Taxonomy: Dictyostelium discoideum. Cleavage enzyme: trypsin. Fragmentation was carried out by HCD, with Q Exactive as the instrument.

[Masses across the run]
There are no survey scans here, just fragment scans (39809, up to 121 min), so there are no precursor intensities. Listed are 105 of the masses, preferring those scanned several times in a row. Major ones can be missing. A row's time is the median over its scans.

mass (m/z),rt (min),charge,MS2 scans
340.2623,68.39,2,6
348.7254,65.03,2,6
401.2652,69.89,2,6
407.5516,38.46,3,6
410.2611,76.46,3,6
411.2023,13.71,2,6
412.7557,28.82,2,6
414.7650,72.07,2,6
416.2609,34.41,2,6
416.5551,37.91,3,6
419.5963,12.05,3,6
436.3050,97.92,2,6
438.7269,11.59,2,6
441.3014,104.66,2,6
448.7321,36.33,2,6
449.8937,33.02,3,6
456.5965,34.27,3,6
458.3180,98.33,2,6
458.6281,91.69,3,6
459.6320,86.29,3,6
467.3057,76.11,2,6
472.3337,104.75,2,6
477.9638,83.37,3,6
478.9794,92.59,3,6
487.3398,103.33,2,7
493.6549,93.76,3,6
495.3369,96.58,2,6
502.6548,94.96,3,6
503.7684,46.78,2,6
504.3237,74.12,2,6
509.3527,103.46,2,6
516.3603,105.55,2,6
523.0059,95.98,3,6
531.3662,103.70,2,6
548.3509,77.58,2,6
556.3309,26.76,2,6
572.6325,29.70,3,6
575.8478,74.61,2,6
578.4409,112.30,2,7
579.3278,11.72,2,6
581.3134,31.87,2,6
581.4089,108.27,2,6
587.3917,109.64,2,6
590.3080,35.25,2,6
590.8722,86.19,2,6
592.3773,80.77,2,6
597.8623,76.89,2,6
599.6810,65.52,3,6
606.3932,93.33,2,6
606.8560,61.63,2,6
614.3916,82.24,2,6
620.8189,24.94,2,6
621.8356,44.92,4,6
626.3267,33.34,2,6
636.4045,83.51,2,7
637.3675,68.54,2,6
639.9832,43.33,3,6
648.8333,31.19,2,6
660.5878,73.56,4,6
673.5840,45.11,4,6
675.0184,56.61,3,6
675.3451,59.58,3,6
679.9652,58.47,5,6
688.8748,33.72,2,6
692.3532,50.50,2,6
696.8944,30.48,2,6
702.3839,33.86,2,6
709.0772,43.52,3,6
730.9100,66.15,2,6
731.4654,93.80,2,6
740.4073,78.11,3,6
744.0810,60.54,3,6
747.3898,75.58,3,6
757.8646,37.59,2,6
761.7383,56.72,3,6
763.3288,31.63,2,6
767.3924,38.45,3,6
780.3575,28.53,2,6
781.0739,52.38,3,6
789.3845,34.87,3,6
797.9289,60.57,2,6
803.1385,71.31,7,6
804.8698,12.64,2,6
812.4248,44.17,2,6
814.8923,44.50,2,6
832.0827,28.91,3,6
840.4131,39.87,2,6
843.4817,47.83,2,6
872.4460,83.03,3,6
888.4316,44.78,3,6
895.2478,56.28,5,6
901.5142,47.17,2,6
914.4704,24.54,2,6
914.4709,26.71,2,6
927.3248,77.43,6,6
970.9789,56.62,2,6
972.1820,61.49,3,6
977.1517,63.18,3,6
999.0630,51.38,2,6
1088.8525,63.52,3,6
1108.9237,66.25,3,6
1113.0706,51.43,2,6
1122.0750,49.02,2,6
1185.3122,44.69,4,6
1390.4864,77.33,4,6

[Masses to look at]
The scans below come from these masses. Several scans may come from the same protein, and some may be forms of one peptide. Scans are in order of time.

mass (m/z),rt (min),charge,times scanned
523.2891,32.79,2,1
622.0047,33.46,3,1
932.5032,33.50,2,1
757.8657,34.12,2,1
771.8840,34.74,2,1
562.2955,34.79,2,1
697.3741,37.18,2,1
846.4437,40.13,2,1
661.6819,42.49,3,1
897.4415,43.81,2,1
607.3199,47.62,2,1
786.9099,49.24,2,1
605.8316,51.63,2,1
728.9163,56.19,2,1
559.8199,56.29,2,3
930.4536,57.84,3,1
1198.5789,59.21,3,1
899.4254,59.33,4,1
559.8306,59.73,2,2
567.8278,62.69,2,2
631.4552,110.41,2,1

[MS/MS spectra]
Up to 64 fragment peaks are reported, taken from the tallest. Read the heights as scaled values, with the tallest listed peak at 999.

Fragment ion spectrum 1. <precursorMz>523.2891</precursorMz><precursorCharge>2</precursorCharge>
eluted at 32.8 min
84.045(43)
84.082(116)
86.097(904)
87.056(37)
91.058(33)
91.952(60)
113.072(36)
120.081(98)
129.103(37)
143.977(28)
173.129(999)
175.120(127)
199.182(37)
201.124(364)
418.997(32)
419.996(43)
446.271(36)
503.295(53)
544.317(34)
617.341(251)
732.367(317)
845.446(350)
Putative peptide: SIIDNGASLR
Confidence: firm, 99%
Competing matches: n/a
Protein: G2/mitotic-specific cyclin-B (cycB, P42524)
Fragment annotation: 86.097 (Imm-L/I) | 87.056 (Imm-N) | 173.129 (a2) | 175.120 (y1) | 201.124 (b2) | 446.271 (y4) | 503.295 (y5) | 617.341 (y6) | 732.367 (y7) | 845.446 (y8)

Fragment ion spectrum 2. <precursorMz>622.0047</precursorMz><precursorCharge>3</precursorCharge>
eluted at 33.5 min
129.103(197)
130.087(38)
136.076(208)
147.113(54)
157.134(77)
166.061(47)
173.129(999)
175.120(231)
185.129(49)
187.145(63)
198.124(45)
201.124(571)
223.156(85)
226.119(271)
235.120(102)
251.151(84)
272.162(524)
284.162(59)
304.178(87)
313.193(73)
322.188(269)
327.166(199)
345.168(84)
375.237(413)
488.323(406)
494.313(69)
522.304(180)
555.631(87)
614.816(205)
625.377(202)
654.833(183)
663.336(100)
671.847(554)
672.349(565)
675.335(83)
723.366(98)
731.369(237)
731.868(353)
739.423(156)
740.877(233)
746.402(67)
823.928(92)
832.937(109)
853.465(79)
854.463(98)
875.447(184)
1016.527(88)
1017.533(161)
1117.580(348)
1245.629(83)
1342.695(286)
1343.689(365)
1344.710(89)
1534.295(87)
Putative peptide: SIAIHPQTYNNHISLR
Confidence: firm, 99%
Competing matches: n/a
Protein: Discoidin-2 (dscE, P42530)
Fragment annotation: 136.076 (Imm-Y) | 157.134 (internal-IA-CO) | 173.129 (a2) | 175.120 (y1) | 185.129 (internal-IA) | 198.124 (internal-PQ-CO) | 201.124 (b2) | 223.156 (internal-IH-CO) | 226.119 (internal-PQ) | 235.120 (internal-HP) | 251.151 (internal-IH) | 272.162 (b3) | 313.193 (y5++) | 322.188 (internal-AIH) | 327.166 (internal-PQT) | 375.237 (y3) | 488.323 (y4) | 494.313 (a5) | 522.304 (b5) | 614.816 (y10-NH3++) | 625.377 (y5) | 663.336 (y11-NH3++) | 671.847 (y11++) | 672.349 (y11++ iso1) | 731.369 (y12-H2O++) | 731.868 (y12-NH3++) | 739.423 (y6) | 823.928 (y14-NH3++) | 853.465 (y7) | 1016.527 (y8) | 1117.580 (y9) | 1245.629 (y10) | 1342.695 (y11) | 1343.689 (y11 iso1)

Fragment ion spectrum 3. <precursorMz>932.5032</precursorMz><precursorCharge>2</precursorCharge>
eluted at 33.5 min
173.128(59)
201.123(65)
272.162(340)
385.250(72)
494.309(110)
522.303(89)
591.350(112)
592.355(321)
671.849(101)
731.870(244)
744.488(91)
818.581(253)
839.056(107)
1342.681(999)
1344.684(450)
Same neutral mass as scan 2, at another charge and at about the same time. Shared peaks include that scan's b2, b3, b5, y11 and y11++.
Putative peptide: SIAIHPQTYNNHISLR
Confidence: good, 90%
Competing matches: n/a
Protein: Discoidin-2 (dscE, P42530)
Fragment annotation: 173.128 (a2) | 201.123 (b2) | 272.162 (b3) | 385.250 (b4) | 494.309 (a5) | 522.303 (b5) | 671.849 (y11++) | 731.870 (y12-NH3++) | 1342.681 (y11)

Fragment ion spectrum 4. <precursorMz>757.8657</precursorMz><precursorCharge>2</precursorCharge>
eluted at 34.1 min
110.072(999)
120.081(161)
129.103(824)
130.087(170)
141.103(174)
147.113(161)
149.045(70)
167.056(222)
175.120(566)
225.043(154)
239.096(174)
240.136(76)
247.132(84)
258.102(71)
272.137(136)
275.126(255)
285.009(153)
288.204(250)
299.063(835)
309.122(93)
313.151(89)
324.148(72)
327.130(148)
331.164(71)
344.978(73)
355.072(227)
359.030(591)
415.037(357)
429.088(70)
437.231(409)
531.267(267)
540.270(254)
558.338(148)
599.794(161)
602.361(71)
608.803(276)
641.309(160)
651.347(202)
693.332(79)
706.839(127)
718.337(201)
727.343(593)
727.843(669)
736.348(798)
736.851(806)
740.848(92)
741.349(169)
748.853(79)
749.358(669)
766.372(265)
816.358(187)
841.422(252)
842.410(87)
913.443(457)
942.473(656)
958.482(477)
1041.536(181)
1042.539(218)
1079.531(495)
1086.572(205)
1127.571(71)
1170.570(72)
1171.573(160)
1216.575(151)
Putative peptide: ESQEKFDTVFER
Confidence: firm, 99%
Competing matches: n/a
Protein: Uncharacterized protein (DDB_G0290465, Q54G31)
Fragment annotation: 120.081 (Imm-F) | 175.120 (y1) | 327.130 (b3-H2O) | 641.309 (y10-NH3++) | 651.347 (y5) | 693.332 (y11++) | 748.853 (prec-H2O++) | 749.358 (b6) | 766.372 (y6) | 913.443 (y7) | 1041.536 (y8) | 1042.539 (y8 iso1) | 1170.570 (y9)

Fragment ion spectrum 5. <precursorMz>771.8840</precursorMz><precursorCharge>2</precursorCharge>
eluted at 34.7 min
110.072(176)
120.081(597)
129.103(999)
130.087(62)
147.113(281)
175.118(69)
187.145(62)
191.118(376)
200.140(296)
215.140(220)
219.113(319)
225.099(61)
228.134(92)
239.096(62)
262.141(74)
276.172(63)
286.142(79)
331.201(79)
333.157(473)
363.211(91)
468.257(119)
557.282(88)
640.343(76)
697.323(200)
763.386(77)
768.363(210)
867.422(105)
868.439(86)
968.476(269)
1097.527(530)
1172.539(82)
Putative peptide: AFNIETVANDHSPK
Confidence: firm, 99%
Competing matches: n/a
Protein: NADH dehydrogenase (ubiquinone) complex I, assembly factor 6 homolog (DDB_G0291852, Q54E48)
Fragment annotation: 110.072 (Imm-H) | 120.081 (Imm-F) | 129.103 (y1-H2O) | 130.087 (y1-NH3) | 147.113 (y1) | 191.118 (a2) | 200.140 (internal-NI-CO) | 219.113 (b2) | 225.099 (internal-HS) | 228.134 (internal-NI) | 331.201 (y3) | 333.157 (b3) | 468.257 (y4) | 557.282 (b5-H2O) | 697.323 (y6) | 768.363 (y7) | 867.422 (y8) | 968.476 (y9) | 1097.527 (y10)

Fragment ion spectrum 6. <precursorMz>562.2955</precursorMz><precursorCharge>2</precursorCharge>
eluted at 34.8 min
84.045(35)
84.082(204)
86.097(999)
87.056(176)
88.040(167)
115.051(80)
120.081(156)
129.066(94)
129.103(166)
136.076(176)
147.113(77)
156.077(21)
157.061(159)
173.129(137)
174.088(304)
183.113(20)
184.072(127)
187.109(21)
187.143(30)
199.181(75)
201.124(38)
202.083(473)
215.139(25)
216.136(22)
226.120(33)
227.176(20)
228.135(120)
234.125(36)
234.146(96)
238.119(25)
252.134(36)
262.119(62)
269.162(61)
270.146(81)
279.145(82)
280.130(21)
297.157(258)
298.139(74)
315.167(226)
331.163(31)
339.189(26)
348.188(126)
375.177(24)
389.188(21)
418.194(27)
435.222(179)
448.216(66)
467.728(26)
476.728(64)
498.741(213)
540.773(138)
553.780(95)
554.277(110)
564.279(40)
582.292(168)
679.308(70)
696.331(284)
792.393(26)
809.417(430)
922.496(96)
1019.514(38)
Putative peptide: NSILNFSNSK
Confidence: firm, 99%
Competing matches: n/a
Protein: Discoidin-2 (dscE, P42530)
Fragment annotation: 84.082 (Imm-K-NH3) | 86.097 (Imm-L/I) | 87.056 (a1) | 120.081 (Imm-F) | 129.103 (y1-H2O) | 147.113 (y1) | 173.129 (internal-SI-CO) | 174.088 (a2) | 183.113 (internal-SI-H2O) | 184.072 (b2-H2O) | 199.181 (internal-IL-CO) | 201.124 (internal-SI) | 202.083 (b2) | 216.136 (y2-H2O) | 227.176 (internal-IL) | 228.135 (internal-LN) | 234.125 (internal-NF-CO) | 234.146 (y2) | 262.119 (internal-NF) | 297.157 (b3-H2O) | 298.139 (b3-NH3) | 315.167 (b3) | 331.163 (y3-NH3) | 348.188 (y3) | 418.194 (y4-NH3) | 435.222 (y4) | 553.780 (prec-NH3++) | 554.277 (prec-NH3++ iso1) | 564.279 (y5-H2O) | 582.292 (y5) | 679.308 (y6-NH3) | 696.331 (y6) | 792.393 (y7-NH3) | 809.417 (y7) | 922.496 (y8)

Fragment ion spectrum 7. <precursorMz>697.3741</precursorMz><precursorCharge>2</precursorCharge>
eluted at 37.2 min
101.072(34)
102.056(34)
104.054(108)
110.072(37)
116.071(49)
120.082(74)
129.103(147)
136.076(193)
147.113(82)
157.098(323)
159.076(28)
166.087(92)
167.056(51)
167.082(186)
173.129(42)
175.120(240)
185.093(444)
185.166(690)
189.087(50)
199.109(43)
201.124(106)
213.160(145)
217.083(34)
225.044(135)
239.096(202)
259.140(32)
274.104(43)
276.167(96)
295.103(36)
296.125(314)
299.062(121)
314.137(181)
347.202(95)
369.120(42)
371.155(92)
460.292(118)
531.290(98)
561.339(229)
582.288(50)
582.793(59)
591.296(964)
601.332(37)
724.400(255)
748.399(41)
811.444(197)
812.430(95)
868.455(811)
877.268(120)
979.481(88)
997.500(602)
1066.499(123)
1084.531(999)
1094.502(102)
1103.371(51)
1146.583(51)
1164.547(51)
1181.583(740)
Putative peptide: VIPSEGSYTLATR
Confidence: firm, 99%
Competing matches: n/a
Protein: Uncharacterized protein (DDB_G0290465, Q54G31)
Fragment annotation: 102.056 (Imm-E) | 136.076 (Imm-Y) | 157.098 (internal-PS-CO) | 167.082 (internal-PS-H2O) | 175.120 (y1) | 185.093 (internal-PS) | 185.166 (a2) | 189.087 (internal-SE-CO) | 213.160 (b2) | 217.083 (internal-SE) | 259.140 (y2-NH3) | 274.104 (internal-SEG) | 276.167 (y2) | 296.125 (internal-PSE-H2O) | 314.137 (internal-PSE) | 347.202 (y3) | 371.155 (internal-PSEG) | 460.292 (y4) | 561.339 (y5) | 582.288 (y11-H2O++) | 582.793 (y11-H2O++ iso1) | 591.296 (y11++) | 724.400 (y6) | 868.455 (y8) | 979.481 (y9-H2O) | 997.500 (y9) | 1084.531 (y10) | 1164.547 (y11-NH3) | 1181.583 (y11)

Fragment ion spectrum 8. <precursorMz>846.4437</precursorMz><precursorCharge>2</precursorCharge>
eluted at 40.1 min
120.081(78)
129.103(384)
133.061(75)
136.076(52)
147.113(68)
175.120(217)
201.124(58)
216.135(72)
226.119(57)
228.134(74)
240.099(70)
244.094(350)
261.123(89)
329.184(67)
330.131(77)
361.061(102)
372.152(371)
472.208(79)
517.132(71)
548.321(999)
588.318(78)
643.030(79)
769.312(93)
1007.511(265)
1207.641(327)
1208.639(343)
Putative peptide: DQQISLSKEDPYLR
Confidence: good, 90%
Competing matches: n/a
Protein: cAMP-binding protein 2 (capB, P34122)
Fragment annotation: 136.076 (Imm-Y) | 175.120 (y1) | 201.124 (internal-IS) | 216.135 (internal-SK) | 244.094 (b2) | 261.123 (internal-PY) | 329.184 (internal-QIS) | 372.152 (b3) | 548.321 (y4) | 1007.511 (y8) | 1207.641 (y10) | 1208.639 (y10 iso1)

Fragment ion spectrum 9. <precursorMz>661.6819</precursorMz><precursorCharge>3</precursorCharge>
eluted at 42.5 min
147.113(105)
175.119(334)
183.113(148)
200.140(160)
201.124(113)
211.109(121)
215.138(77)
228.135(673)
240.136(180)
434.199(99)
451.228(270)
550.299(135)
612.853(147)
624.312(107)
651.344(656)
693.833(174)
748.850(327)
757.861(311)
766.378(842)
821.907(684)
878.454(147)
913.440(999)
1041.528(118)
Against scan 4, the neutral mass is about 468.31 Da heavier. Shared peaks include that scan's y1, y5, y6, y7 and y8.
Putative peptide: LNLKESQEKFDTVFER
Confidence: firm, 99%
Competing matches: n/a
Protein: Uncharacterized protein (DDB_G0290465, Q54G31)
Fragment annotation: 175.119 (y1) | 183.113 (internal-TV-H2O) | 200.140 (a2) | 201.124 (internal-TV) | 211.109 (b2-NH3) | 228.135 (b2) | 434.199 (y3-NH3) | 451.228 (y3) | 550.299 (y4) | 651.344 (y5) | 748.850 (y12-H2O++) | 757.861 (y12++) | 766.378 (y6) | 821.907 (y13++) | 878.454 (y14++) | 913.440 (y7) | 1041.528 (y8)

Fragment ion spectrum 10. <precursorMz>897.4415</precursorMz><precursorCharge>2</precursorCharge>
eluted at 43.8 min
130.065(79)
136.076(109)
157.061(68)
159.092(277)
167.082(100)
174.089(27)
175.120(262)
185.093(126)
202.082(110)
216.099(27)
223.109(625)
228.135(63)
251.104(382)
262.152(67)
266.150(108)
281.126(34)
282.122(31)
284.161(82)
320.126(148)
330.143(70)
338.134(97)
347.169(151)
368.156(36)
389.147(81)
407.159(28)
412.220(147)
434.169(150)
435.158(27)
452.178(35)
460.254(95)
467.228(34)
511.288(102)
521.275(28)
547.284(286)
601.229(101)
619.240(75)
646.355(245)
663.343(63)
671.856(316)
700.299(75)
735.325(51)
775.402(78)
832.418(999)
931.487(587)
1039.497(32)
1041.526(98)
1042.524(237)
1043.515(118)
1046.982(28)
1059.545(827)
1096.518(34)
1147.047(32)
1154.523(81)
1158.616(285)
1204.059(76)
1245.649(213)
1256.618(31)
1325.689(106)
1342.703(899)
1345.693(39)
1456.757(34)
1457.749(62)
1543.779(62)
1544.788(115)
Putative peptide: SYSNPSVQVGEVSIGDR
Confidence: firm, 99%
Competing matches: n/a
Protein: Discoidin-2 (dscE, P42530)
Fragment annotation: 136.076 (Imm-Y) | 167.082 (internal-PS-H2O) | 174.089 (internal-SN-CO) | 175.120 (y1) | 185.093 (internal-PS) | 202.082 (internal-SN) | 223.109 (a2) | 228.135 (internal-VQ) | 251.104 (b2) | 266.150 (internal-PSV-H2O) | 284.161 (internal-PSV) | 320.126 (b3-H2O) | 330.143 (y3-NH3) | 338.134 (b3) | 347.169 (y3) | 412.220 (internal-PSVQ) | 434.169 (b4-H2O) | 435.158 (b4-NH3) | 452.178 (b4) | 460.254 (y4) | 511.288 (internal-PSVQV) | 521.275 (y10-H2O++) | 547.284 (y5) | 619.240 (b6-NH3) | 646.355 (y6) | 663.343 (y13-NH3++) | 671.856 (y13++) | 775.402 (y7) | 832.418 (y8) | 931.487 (y9) | 1041.526 (y10-H2O) | 1042.524 (y10-NH3) | 1059.545 (y10) | 1158.616 (y11) | 1245.649 (y12) | 1325.689 (y13-NH3) | 1342.703 (y13) | 1456.757 (y14) | 1543.779 (y15) | 1544.788 (y15 iso1)

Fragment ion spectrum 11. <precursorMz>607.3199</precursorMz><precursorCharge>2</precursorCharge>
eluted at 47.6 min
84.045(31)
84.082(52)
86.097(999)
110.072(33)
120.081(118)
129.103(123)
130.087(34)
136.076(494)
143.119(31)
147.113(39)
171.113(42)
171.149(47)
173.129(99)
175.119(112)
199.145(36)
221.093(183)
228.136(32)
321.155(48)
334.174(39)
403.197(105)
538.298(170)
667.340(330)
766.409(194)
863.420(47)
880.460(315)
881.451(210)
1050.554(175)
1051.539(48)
Putative peptide: YGINVESLYR
Confidence: firm, 99%
Competing matches: n/a
Protein: NADH dehydrogenase (ubiquinone) complex I, assembly factor 6 homolog (DDB_G0291852, Q54E48)
Fragment annotation: 84.045 (Imm-E-H2O) | 86.097 (Imm-L/I) | 136.076 (Imm-Y) | 143.119 (internal-GI-CO) | 171.113 (internal-GI) | 175.119 (y1) | 221.093 (b2) | 228.136 (internal-IN) | 321.155 (y2-NH3) | 334.174 (b3) | 538.298 (y4) | 667.340 (y5) | 766.409 (y6) | 863.420 (y7-NH3) | 880.460 (y7) | 1050.554 (y9)

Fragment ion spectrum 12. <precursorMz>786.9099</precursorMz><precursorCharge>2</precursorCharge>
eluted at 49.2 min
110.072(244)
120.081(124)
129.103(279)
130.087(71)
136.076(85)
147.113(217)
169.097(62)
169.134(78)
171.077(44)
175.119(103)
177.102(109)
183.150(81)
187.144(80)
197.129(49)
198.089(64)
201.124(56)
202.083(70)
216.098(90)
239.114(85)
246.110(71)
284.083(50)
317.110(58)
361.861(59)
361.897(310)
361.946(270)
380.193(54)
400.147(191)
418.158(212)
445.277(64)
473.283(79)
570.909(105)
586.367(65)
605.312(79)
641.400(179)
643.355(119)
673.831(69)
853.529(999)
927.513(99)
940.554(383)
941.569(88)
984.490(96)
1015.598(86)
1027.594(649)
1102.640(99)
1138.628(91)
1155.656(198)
Putative peptide: DSNTQSSPGLLNALR
Confidence: firm, 99%
Competing matches: n/a
Protein: CYFIP-related Rac1 interactor homolog (cyri, Q8T2H0)
Fragment annotation: 175.119 (y1) | 198.089 (internal-NT-H2O) | 202.083 (internal-SN) | 216.098 (internal-NT) | 317.110 (b3) | 400.147 (b4-H2O) | 418.158 (b4) | 473.283 (y4) | 586.367 (y5) | 853.529 (y8) | 940.554 (y9) | 1027.594 (y10) | 1138.628 (y11-NH3) | 1155.656 (y11)

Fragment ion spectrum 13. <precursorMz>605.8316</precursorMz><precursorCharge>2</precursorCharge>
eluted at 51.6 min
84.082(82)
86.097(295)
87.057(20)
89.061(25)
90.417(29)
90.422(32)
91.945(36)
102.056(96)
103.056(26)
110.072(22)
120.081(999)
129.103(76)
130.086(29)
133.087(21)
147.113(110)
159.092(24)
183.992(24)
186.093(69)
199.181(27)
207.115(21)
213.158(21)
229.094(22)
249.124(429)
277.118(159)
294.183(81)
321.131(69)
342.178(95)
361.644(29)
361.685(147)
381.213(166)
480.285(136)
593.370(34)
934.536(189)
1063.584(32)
Putative peptide: FEGGNLIVSFK
Confidence: firm, 99%
Competing matches: n/a
Protein: Uncharacterized protein (DDB_G0290465, Q54G31)
Fragment annotation: 84.082 (Imm-K-NH3) | 86.097 (Imm-L/I) | 87.057 (Imm-N) | 102.056 (Imm-E) | 120.081 (Imm-F) | 129.103 (y1-H2O) | 130.086 (y1-NH3) | 147.113 (y1) | 213.158 (internal-IV) | 229.094 (internal-GGN) | 249.124 (a2) | 277.118 (b2) | 294.183 (y2) | 342.178 (internal-GGNL) | 381.213 (y3) | 480.285 (y4) | 593.370 (y5) | 934.536 (y9) | 1063.584 (y10)

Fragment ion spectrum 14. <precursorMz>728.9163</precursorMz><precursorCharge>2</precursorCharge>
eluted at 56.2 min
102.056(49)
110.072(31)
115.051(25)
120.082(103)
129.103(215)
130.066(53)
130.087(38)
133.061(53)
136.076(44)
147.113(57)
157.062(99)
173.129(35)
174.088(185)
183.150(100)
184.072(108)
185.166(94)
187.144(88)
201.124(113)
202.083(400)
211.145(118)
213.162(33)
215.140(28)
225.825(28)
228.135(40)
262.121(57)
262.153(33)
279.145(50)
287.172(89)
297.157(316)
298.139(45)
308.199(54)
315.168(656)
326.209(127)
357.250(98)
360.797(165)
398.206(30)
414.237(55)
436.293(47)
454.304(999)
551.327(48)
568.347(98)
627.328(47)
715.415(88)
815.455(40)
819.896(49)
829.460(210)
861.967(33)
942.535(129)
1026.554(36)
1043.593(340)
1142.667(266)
Putative peptide: NSIVTINFNPPIK
Confidence: firm, 99%
Competing matches: n/a
Protein: Discoidin-2 (dscE, P42530)
Fragment annotation: 120.082 (Imm-F) | 129.103 (y1-H2O) | 130.087 (y1-NH3) | 147.113 (y1) | 173.129 (internal-SI-CO) | 174.088 (a2) | 183.150 (internal-PI-CO) | 184.072 (b2-H2O) | 185.166 (internal-IV-CO) | 187.144 (internal-TI-CO) | 201.124 (internal-SI) | 202.083 (b2) | 211.145 (internal-PI) | 213.162 (internal-IV) | 215.140 (internal-TI) | 228.135 (internal-IN) | 262.121 (internal-NF) | 287.172 (a3) | 297.157 (b3-H2O) | 298.139 (b3-NH3) | 308.199 (internal-PPI) | 315.168 (b3) | 357.250 (y3) | 414.237 (b4) | 436.293 (y4-H2O) | 454.304 (y4) | 568.347 (y5) | 715.415 (y6) | 829.460 (y7) | 942.535 (y8) | 1043.593 (y9) | 1142.667 (y10)

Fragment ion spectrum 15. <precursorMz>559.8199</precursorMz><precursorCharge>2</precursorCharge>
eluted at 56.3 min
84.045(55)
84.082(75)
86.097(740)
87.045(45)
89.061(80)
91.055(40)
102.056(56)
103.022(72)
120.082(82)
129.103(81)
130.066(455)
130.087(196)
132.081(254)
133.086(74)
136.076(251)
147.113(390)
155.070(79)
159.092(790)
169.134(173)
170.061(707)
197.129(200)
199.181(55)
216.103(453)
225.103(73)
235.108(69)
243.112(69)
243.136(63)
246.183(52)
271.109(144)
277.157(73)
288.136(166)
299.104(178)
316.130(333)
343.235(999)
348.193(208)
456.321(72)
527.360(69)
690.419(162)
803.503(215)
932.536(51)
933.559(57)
Putative peptide: WELYALPVK
Confidence: firm, 99%
Competing matches: n/a
Protein: Discoidin-2 (dscE, P42530)
Fragment annotation: 84.045 (Imm-E-H2O) | 84.082 (Imm-K-NH3) | 86.097 (Imm-L/I) | 102.056 (Imm-E) | 129.103 (y1-H2O) | 130.087 (y1-NH3) | 136.076 (Imm-Y) | 147.113 (y1) | 159.092 (Imm-W) | 169.134 (internal-PV-CO) | 197.129 (internal-PV) | 235.108 (internal-YA) | 243.136 (internal-EL) | 246.183 (y2) | 277.157 (internal-LY) | 288.136 (a2) | 316.130 (b2) | 343.235 (y3) | 348.193 (internal-LYA) | 456.321 (y4) | 527.360 (y5) | 690.419 (y6) | 803.503 (y7) | 932.536 (y8)

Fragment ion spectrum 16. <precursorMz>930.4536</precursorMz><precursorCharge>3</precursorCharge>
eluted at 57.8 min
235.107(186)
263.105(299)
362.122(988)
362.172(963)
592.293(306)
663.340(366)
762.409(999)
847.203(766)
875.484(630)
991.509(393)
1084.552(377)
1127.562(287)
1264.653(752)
Putative peptide: FDGSESWSSSVLDKNQFIVAGSDSVK
Confidence: good, 90%
Competing matches: n/a
Protein: Discoidin-2 (dscE, P42530)
Fragment annotation: 235.107 (a2) | 263.105 (b2) | 592.293 (y6) | 663.340 (y7) | 762.409 (y8) | 875.484 (y9) | 1127.562 (y21++) | 1264.653 (y12)

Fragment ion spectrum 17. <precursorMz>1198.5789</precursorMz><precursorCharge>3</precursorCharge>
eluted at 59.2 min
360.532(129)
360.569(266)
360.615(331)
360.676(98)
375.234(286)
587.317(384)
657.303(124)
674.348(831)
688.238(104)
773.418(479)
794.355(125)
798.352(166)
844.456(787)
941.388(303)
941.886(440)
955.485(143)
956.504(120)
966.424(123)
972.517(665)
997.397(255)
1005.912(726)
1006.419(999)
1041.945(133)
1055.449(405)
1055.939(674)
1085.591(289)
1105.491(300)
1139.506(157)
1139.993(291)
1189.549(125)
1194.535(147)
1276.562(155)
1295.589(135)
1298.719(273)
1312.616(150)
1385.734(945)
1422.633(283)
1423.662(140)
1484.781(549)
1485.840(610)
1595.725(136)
Putative peptide: DGSIFHHGDNLTGAGDGDDEVVSVNLQAVSPDVTR
Confidence: good, 90%
Competing matches: n/a
Protein: cAMP-binding protein 2 (capB, P34122)
Fragment annotation: 375.234 (y3) | 587.317 (y5) | 657.303 (b6) | 674.348 (y6) | 773.418 (y7) | 794.355 (b7) | 844.456 (y8) | 941.388 (b19++) | 941.886 (b19++ iso1) | 955.485 (y9-NH3) | 966.424 (b9) | 972.517 (y9) | 997.397 (b20-NH3++) | 1005.912 (b20++) | 1006.419 (b20++ iso1) | 1055.449 (b21++) | 1085.591 (y10) | 1139.506 (b23-H2O++) | 1139.993 (b23-NH3++) | 1276.562 (b12-H2O) | 1298.719 (y12) | 1385.734 (y13) | 1422.633 (b14) | 1484.781 (y14)

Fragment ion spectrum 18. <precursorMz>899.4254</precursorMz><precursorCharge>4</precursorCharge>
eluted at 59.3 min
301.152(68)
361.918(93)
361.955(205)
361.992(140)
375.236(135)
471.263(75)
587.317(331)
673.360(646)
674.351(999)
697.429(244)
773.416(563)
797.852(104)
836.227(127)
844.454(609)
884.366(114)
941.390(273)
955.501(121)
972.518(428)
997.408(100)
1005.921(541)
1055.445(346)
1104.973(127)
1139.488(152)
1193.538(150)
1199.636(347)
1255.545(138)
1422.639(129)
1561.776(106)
Putative peptide: DGSIFHHGDNLTGAGDGDDEVVSVNLQAVSPDVTR via the M+1 peak
Confidence: tentative, 60%
Competing matches: DGSIFHHGDNLTGAGDGDDEVVSVN[Deamidated]LQAVSPDVTR [speculative, 30%]
Protein: cAMP-binding protein 2 (capB, P34122)
Fragment annotation (top candidate): 301.152 (internal-SVN) | 375.236 (y3) | 587.317 (y5) | 674.351 (y6) | 773.416 (y7) | 797.852 (b16++) | 844.454 (y8) | 941.390 (b19++) | 955.501 (y9-NH3) | 972.518 (y9) | 997.408 (b20-NH3++) | 1005.921 (b20++) | 1055.445 (b21++) | 1104.973 (b22++) | 1139.488 (b23-H2O++) | 1193.538 (b11) | 1199.636 (y11) | 1422.639 (b14)

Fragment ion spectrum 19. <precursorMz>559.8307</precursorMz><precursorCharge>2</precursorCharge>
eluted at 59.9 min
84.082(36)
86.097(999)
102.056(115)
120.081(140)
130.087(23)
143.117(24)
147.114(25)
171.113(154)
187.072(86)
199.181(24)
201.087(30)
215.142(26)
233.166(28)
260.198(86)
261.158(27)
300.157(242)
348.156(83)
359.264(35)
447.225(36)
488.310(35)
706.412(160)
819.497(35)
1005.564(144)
Putative peptide: IGEIFAEVLK
Confidence: firm, 99%
Competing matches: n/a
Protein: Uncharacterized protein (DDB_G0290465, Q54G31)
Fragment annotation: 84.082 (Imm-K-NH3) | 86.097 (Imm-L/I) | 102.056 (Imm-E) | 120.081 (Imm-F) | 130.087 (y1-NH3) | 143.117 (a2) | 147.114 (y1) | 171.113 (b2) | 187.072 (internal-GE) | 201.087 (internal-AE) | 233.166 (internal-IF-CO) | 260.198 (y2) | 261.158 (internal-IF) | 300.157 (b3) | 348.156 (internal-FAE) | 359.264 (y3) | 447.225 (internal-GEIF) | 488.310 (y4) | 706.412 (y6) | 819.497 (y7) | 1005.564 (y9)

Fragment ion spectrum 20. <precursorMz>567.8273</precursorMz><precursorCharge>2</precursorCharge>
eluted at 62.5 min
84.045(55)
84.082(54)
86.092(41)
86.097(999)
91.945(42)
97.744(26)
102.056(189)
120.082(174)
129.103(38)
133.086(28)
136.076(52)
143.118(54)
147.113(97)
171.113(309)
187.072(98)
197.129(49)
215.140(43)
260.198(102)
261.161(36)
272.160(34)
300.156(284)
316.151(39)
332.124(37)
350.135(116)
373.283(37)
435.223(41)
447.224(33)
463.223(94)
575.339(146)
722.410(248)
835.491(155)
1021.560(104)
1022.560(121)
Putative peptide: LGEIFSDILK
Confidence: firm, 99%
Competing matches: n/a
Protein: Uncharacterized protein (DDB_G0290465, Q54G31)
Fragment annotation: 84.045 (Imm-E-H2O) | 84.082 (Imm-K-NH3) | 86.097 (Imm-L/I) | 102.056 (Imm-E) | 120.082 (Imm-F) | 129.103 (y1-H2O) | 143.118 (a2) | 147.113 (y1) | 171.113 (b2) | 187.072 (internal-GE) | 260.198 (y2) | 261.161 (internal-IF) | 272.160 (a3) | 300.156 (b3) | 316.151 (internal-SDI) | 332.124 (internal-FSD-H2O) | 350.135 (internal-FSD) | 373.283 (y3) | 447.224 (internal-GEIF) | 463.223 (internal-IFSD) | 575.339 (y5) | 722.410 (y6) | 835.491 (y7) | 1021.560 (y9) | 1022.560 (y9 iso1)

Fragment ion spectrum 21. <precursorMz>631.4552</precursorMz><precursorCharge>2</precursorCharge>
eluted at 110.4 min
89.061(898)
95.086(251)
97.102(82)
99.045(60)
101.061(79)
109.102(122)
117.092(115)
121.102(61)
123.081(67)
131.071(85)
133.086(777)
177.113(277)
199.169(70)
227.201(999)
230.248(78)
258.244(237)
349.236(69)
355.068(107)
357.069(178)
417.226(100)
Putative peptide: no confident match

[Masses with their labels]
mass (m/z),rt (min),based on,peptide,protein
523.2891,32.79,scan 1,SIIDNGASLR,cycB
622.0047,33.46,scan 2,SIAIHPQTYNNHISLR,dscE
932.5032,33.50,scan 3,SIAIHPQTYNNHISLR,dscE
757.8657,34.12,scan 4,ESQEKFDTVFER,Uncharacterized protein (Q54G31)
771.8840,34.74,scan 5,AFNIETVANDHSPK,DDB_G0291852
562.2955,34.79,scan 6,NSILNFSNSK,dscE
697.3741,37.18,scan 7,VIPSEGSYTLATR,Uncharacterized protein (Q54G31)
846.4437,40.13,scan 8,DQQISLSKEDPYLR,capB
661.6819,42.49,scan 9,LNLKESQEKFDTVFER,Uncharacterized protein (Q54G31)
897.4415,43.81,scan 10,SYSNPSVQVGEVSIGDR,dscE
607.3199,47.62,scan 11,YGINVESLYR,DDB_G0291852
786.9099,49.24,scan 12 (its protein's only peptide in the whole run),DSNTQSSPGLLNALR,cyri (rests on one peptide)
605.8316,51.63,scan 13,FEGGNLIVSFK,Uncharacterized protein (Q54G31)
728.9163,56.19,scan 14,NSIVTINFNPPIK,dscE
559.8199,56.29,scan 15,WELYALPVK,dscE
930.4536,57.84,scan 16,FDGSESWSSSVLDKNQFIVAGSDSVK,dscE
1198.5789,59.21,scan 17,DGSIFHHGDNLTGAGDGDDEVVSVNLQAVSPDVTR,capB
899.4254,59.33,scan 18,DGSIFHHGDNLTGAGDGDDEVVSVNLQAVSPDVTR via the M+1 peak (uncertain),capB
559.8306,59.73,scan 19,IGEIFAEVLK,Uncharacterized protein (Q54G31)
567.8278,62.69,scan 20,LGEIFSDILK,Uncharacterized protein (Q54G31)
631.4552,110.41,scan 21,no label,-

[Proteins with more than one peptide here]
- Scans 2, 3, 6, 10, 14, 15 and 16: 6 peptides of Discoidin-2 (dscE, P42530). These scans cover residues 32-41, 46-71, 118-130 and 133-174 of its 257 residues.
- Scans 4, 7, 9, 13, 19 and 20: 6 peptides of Uncharacterized protein (DDB_G0290465, Q54G31). These scans cover residues 138-150, 292-307, 338-347, 476-485 and 668-678 of its 695 residues.
- Scans 5 and 11: 2 peptides of NADH dehydrogenase (ubiquinone) complex I, assembly factor 6 homolog (DDB_G0291852, Q54E48). These scans cover residues 113-126 and 261-270 of its 356 residues.
- Scans 8, 17 and 18: 2 peptides of cAMP-binding protein 2 (capB, P34122). These scans cover residues 100-113 and 162-196 of its 287 residues.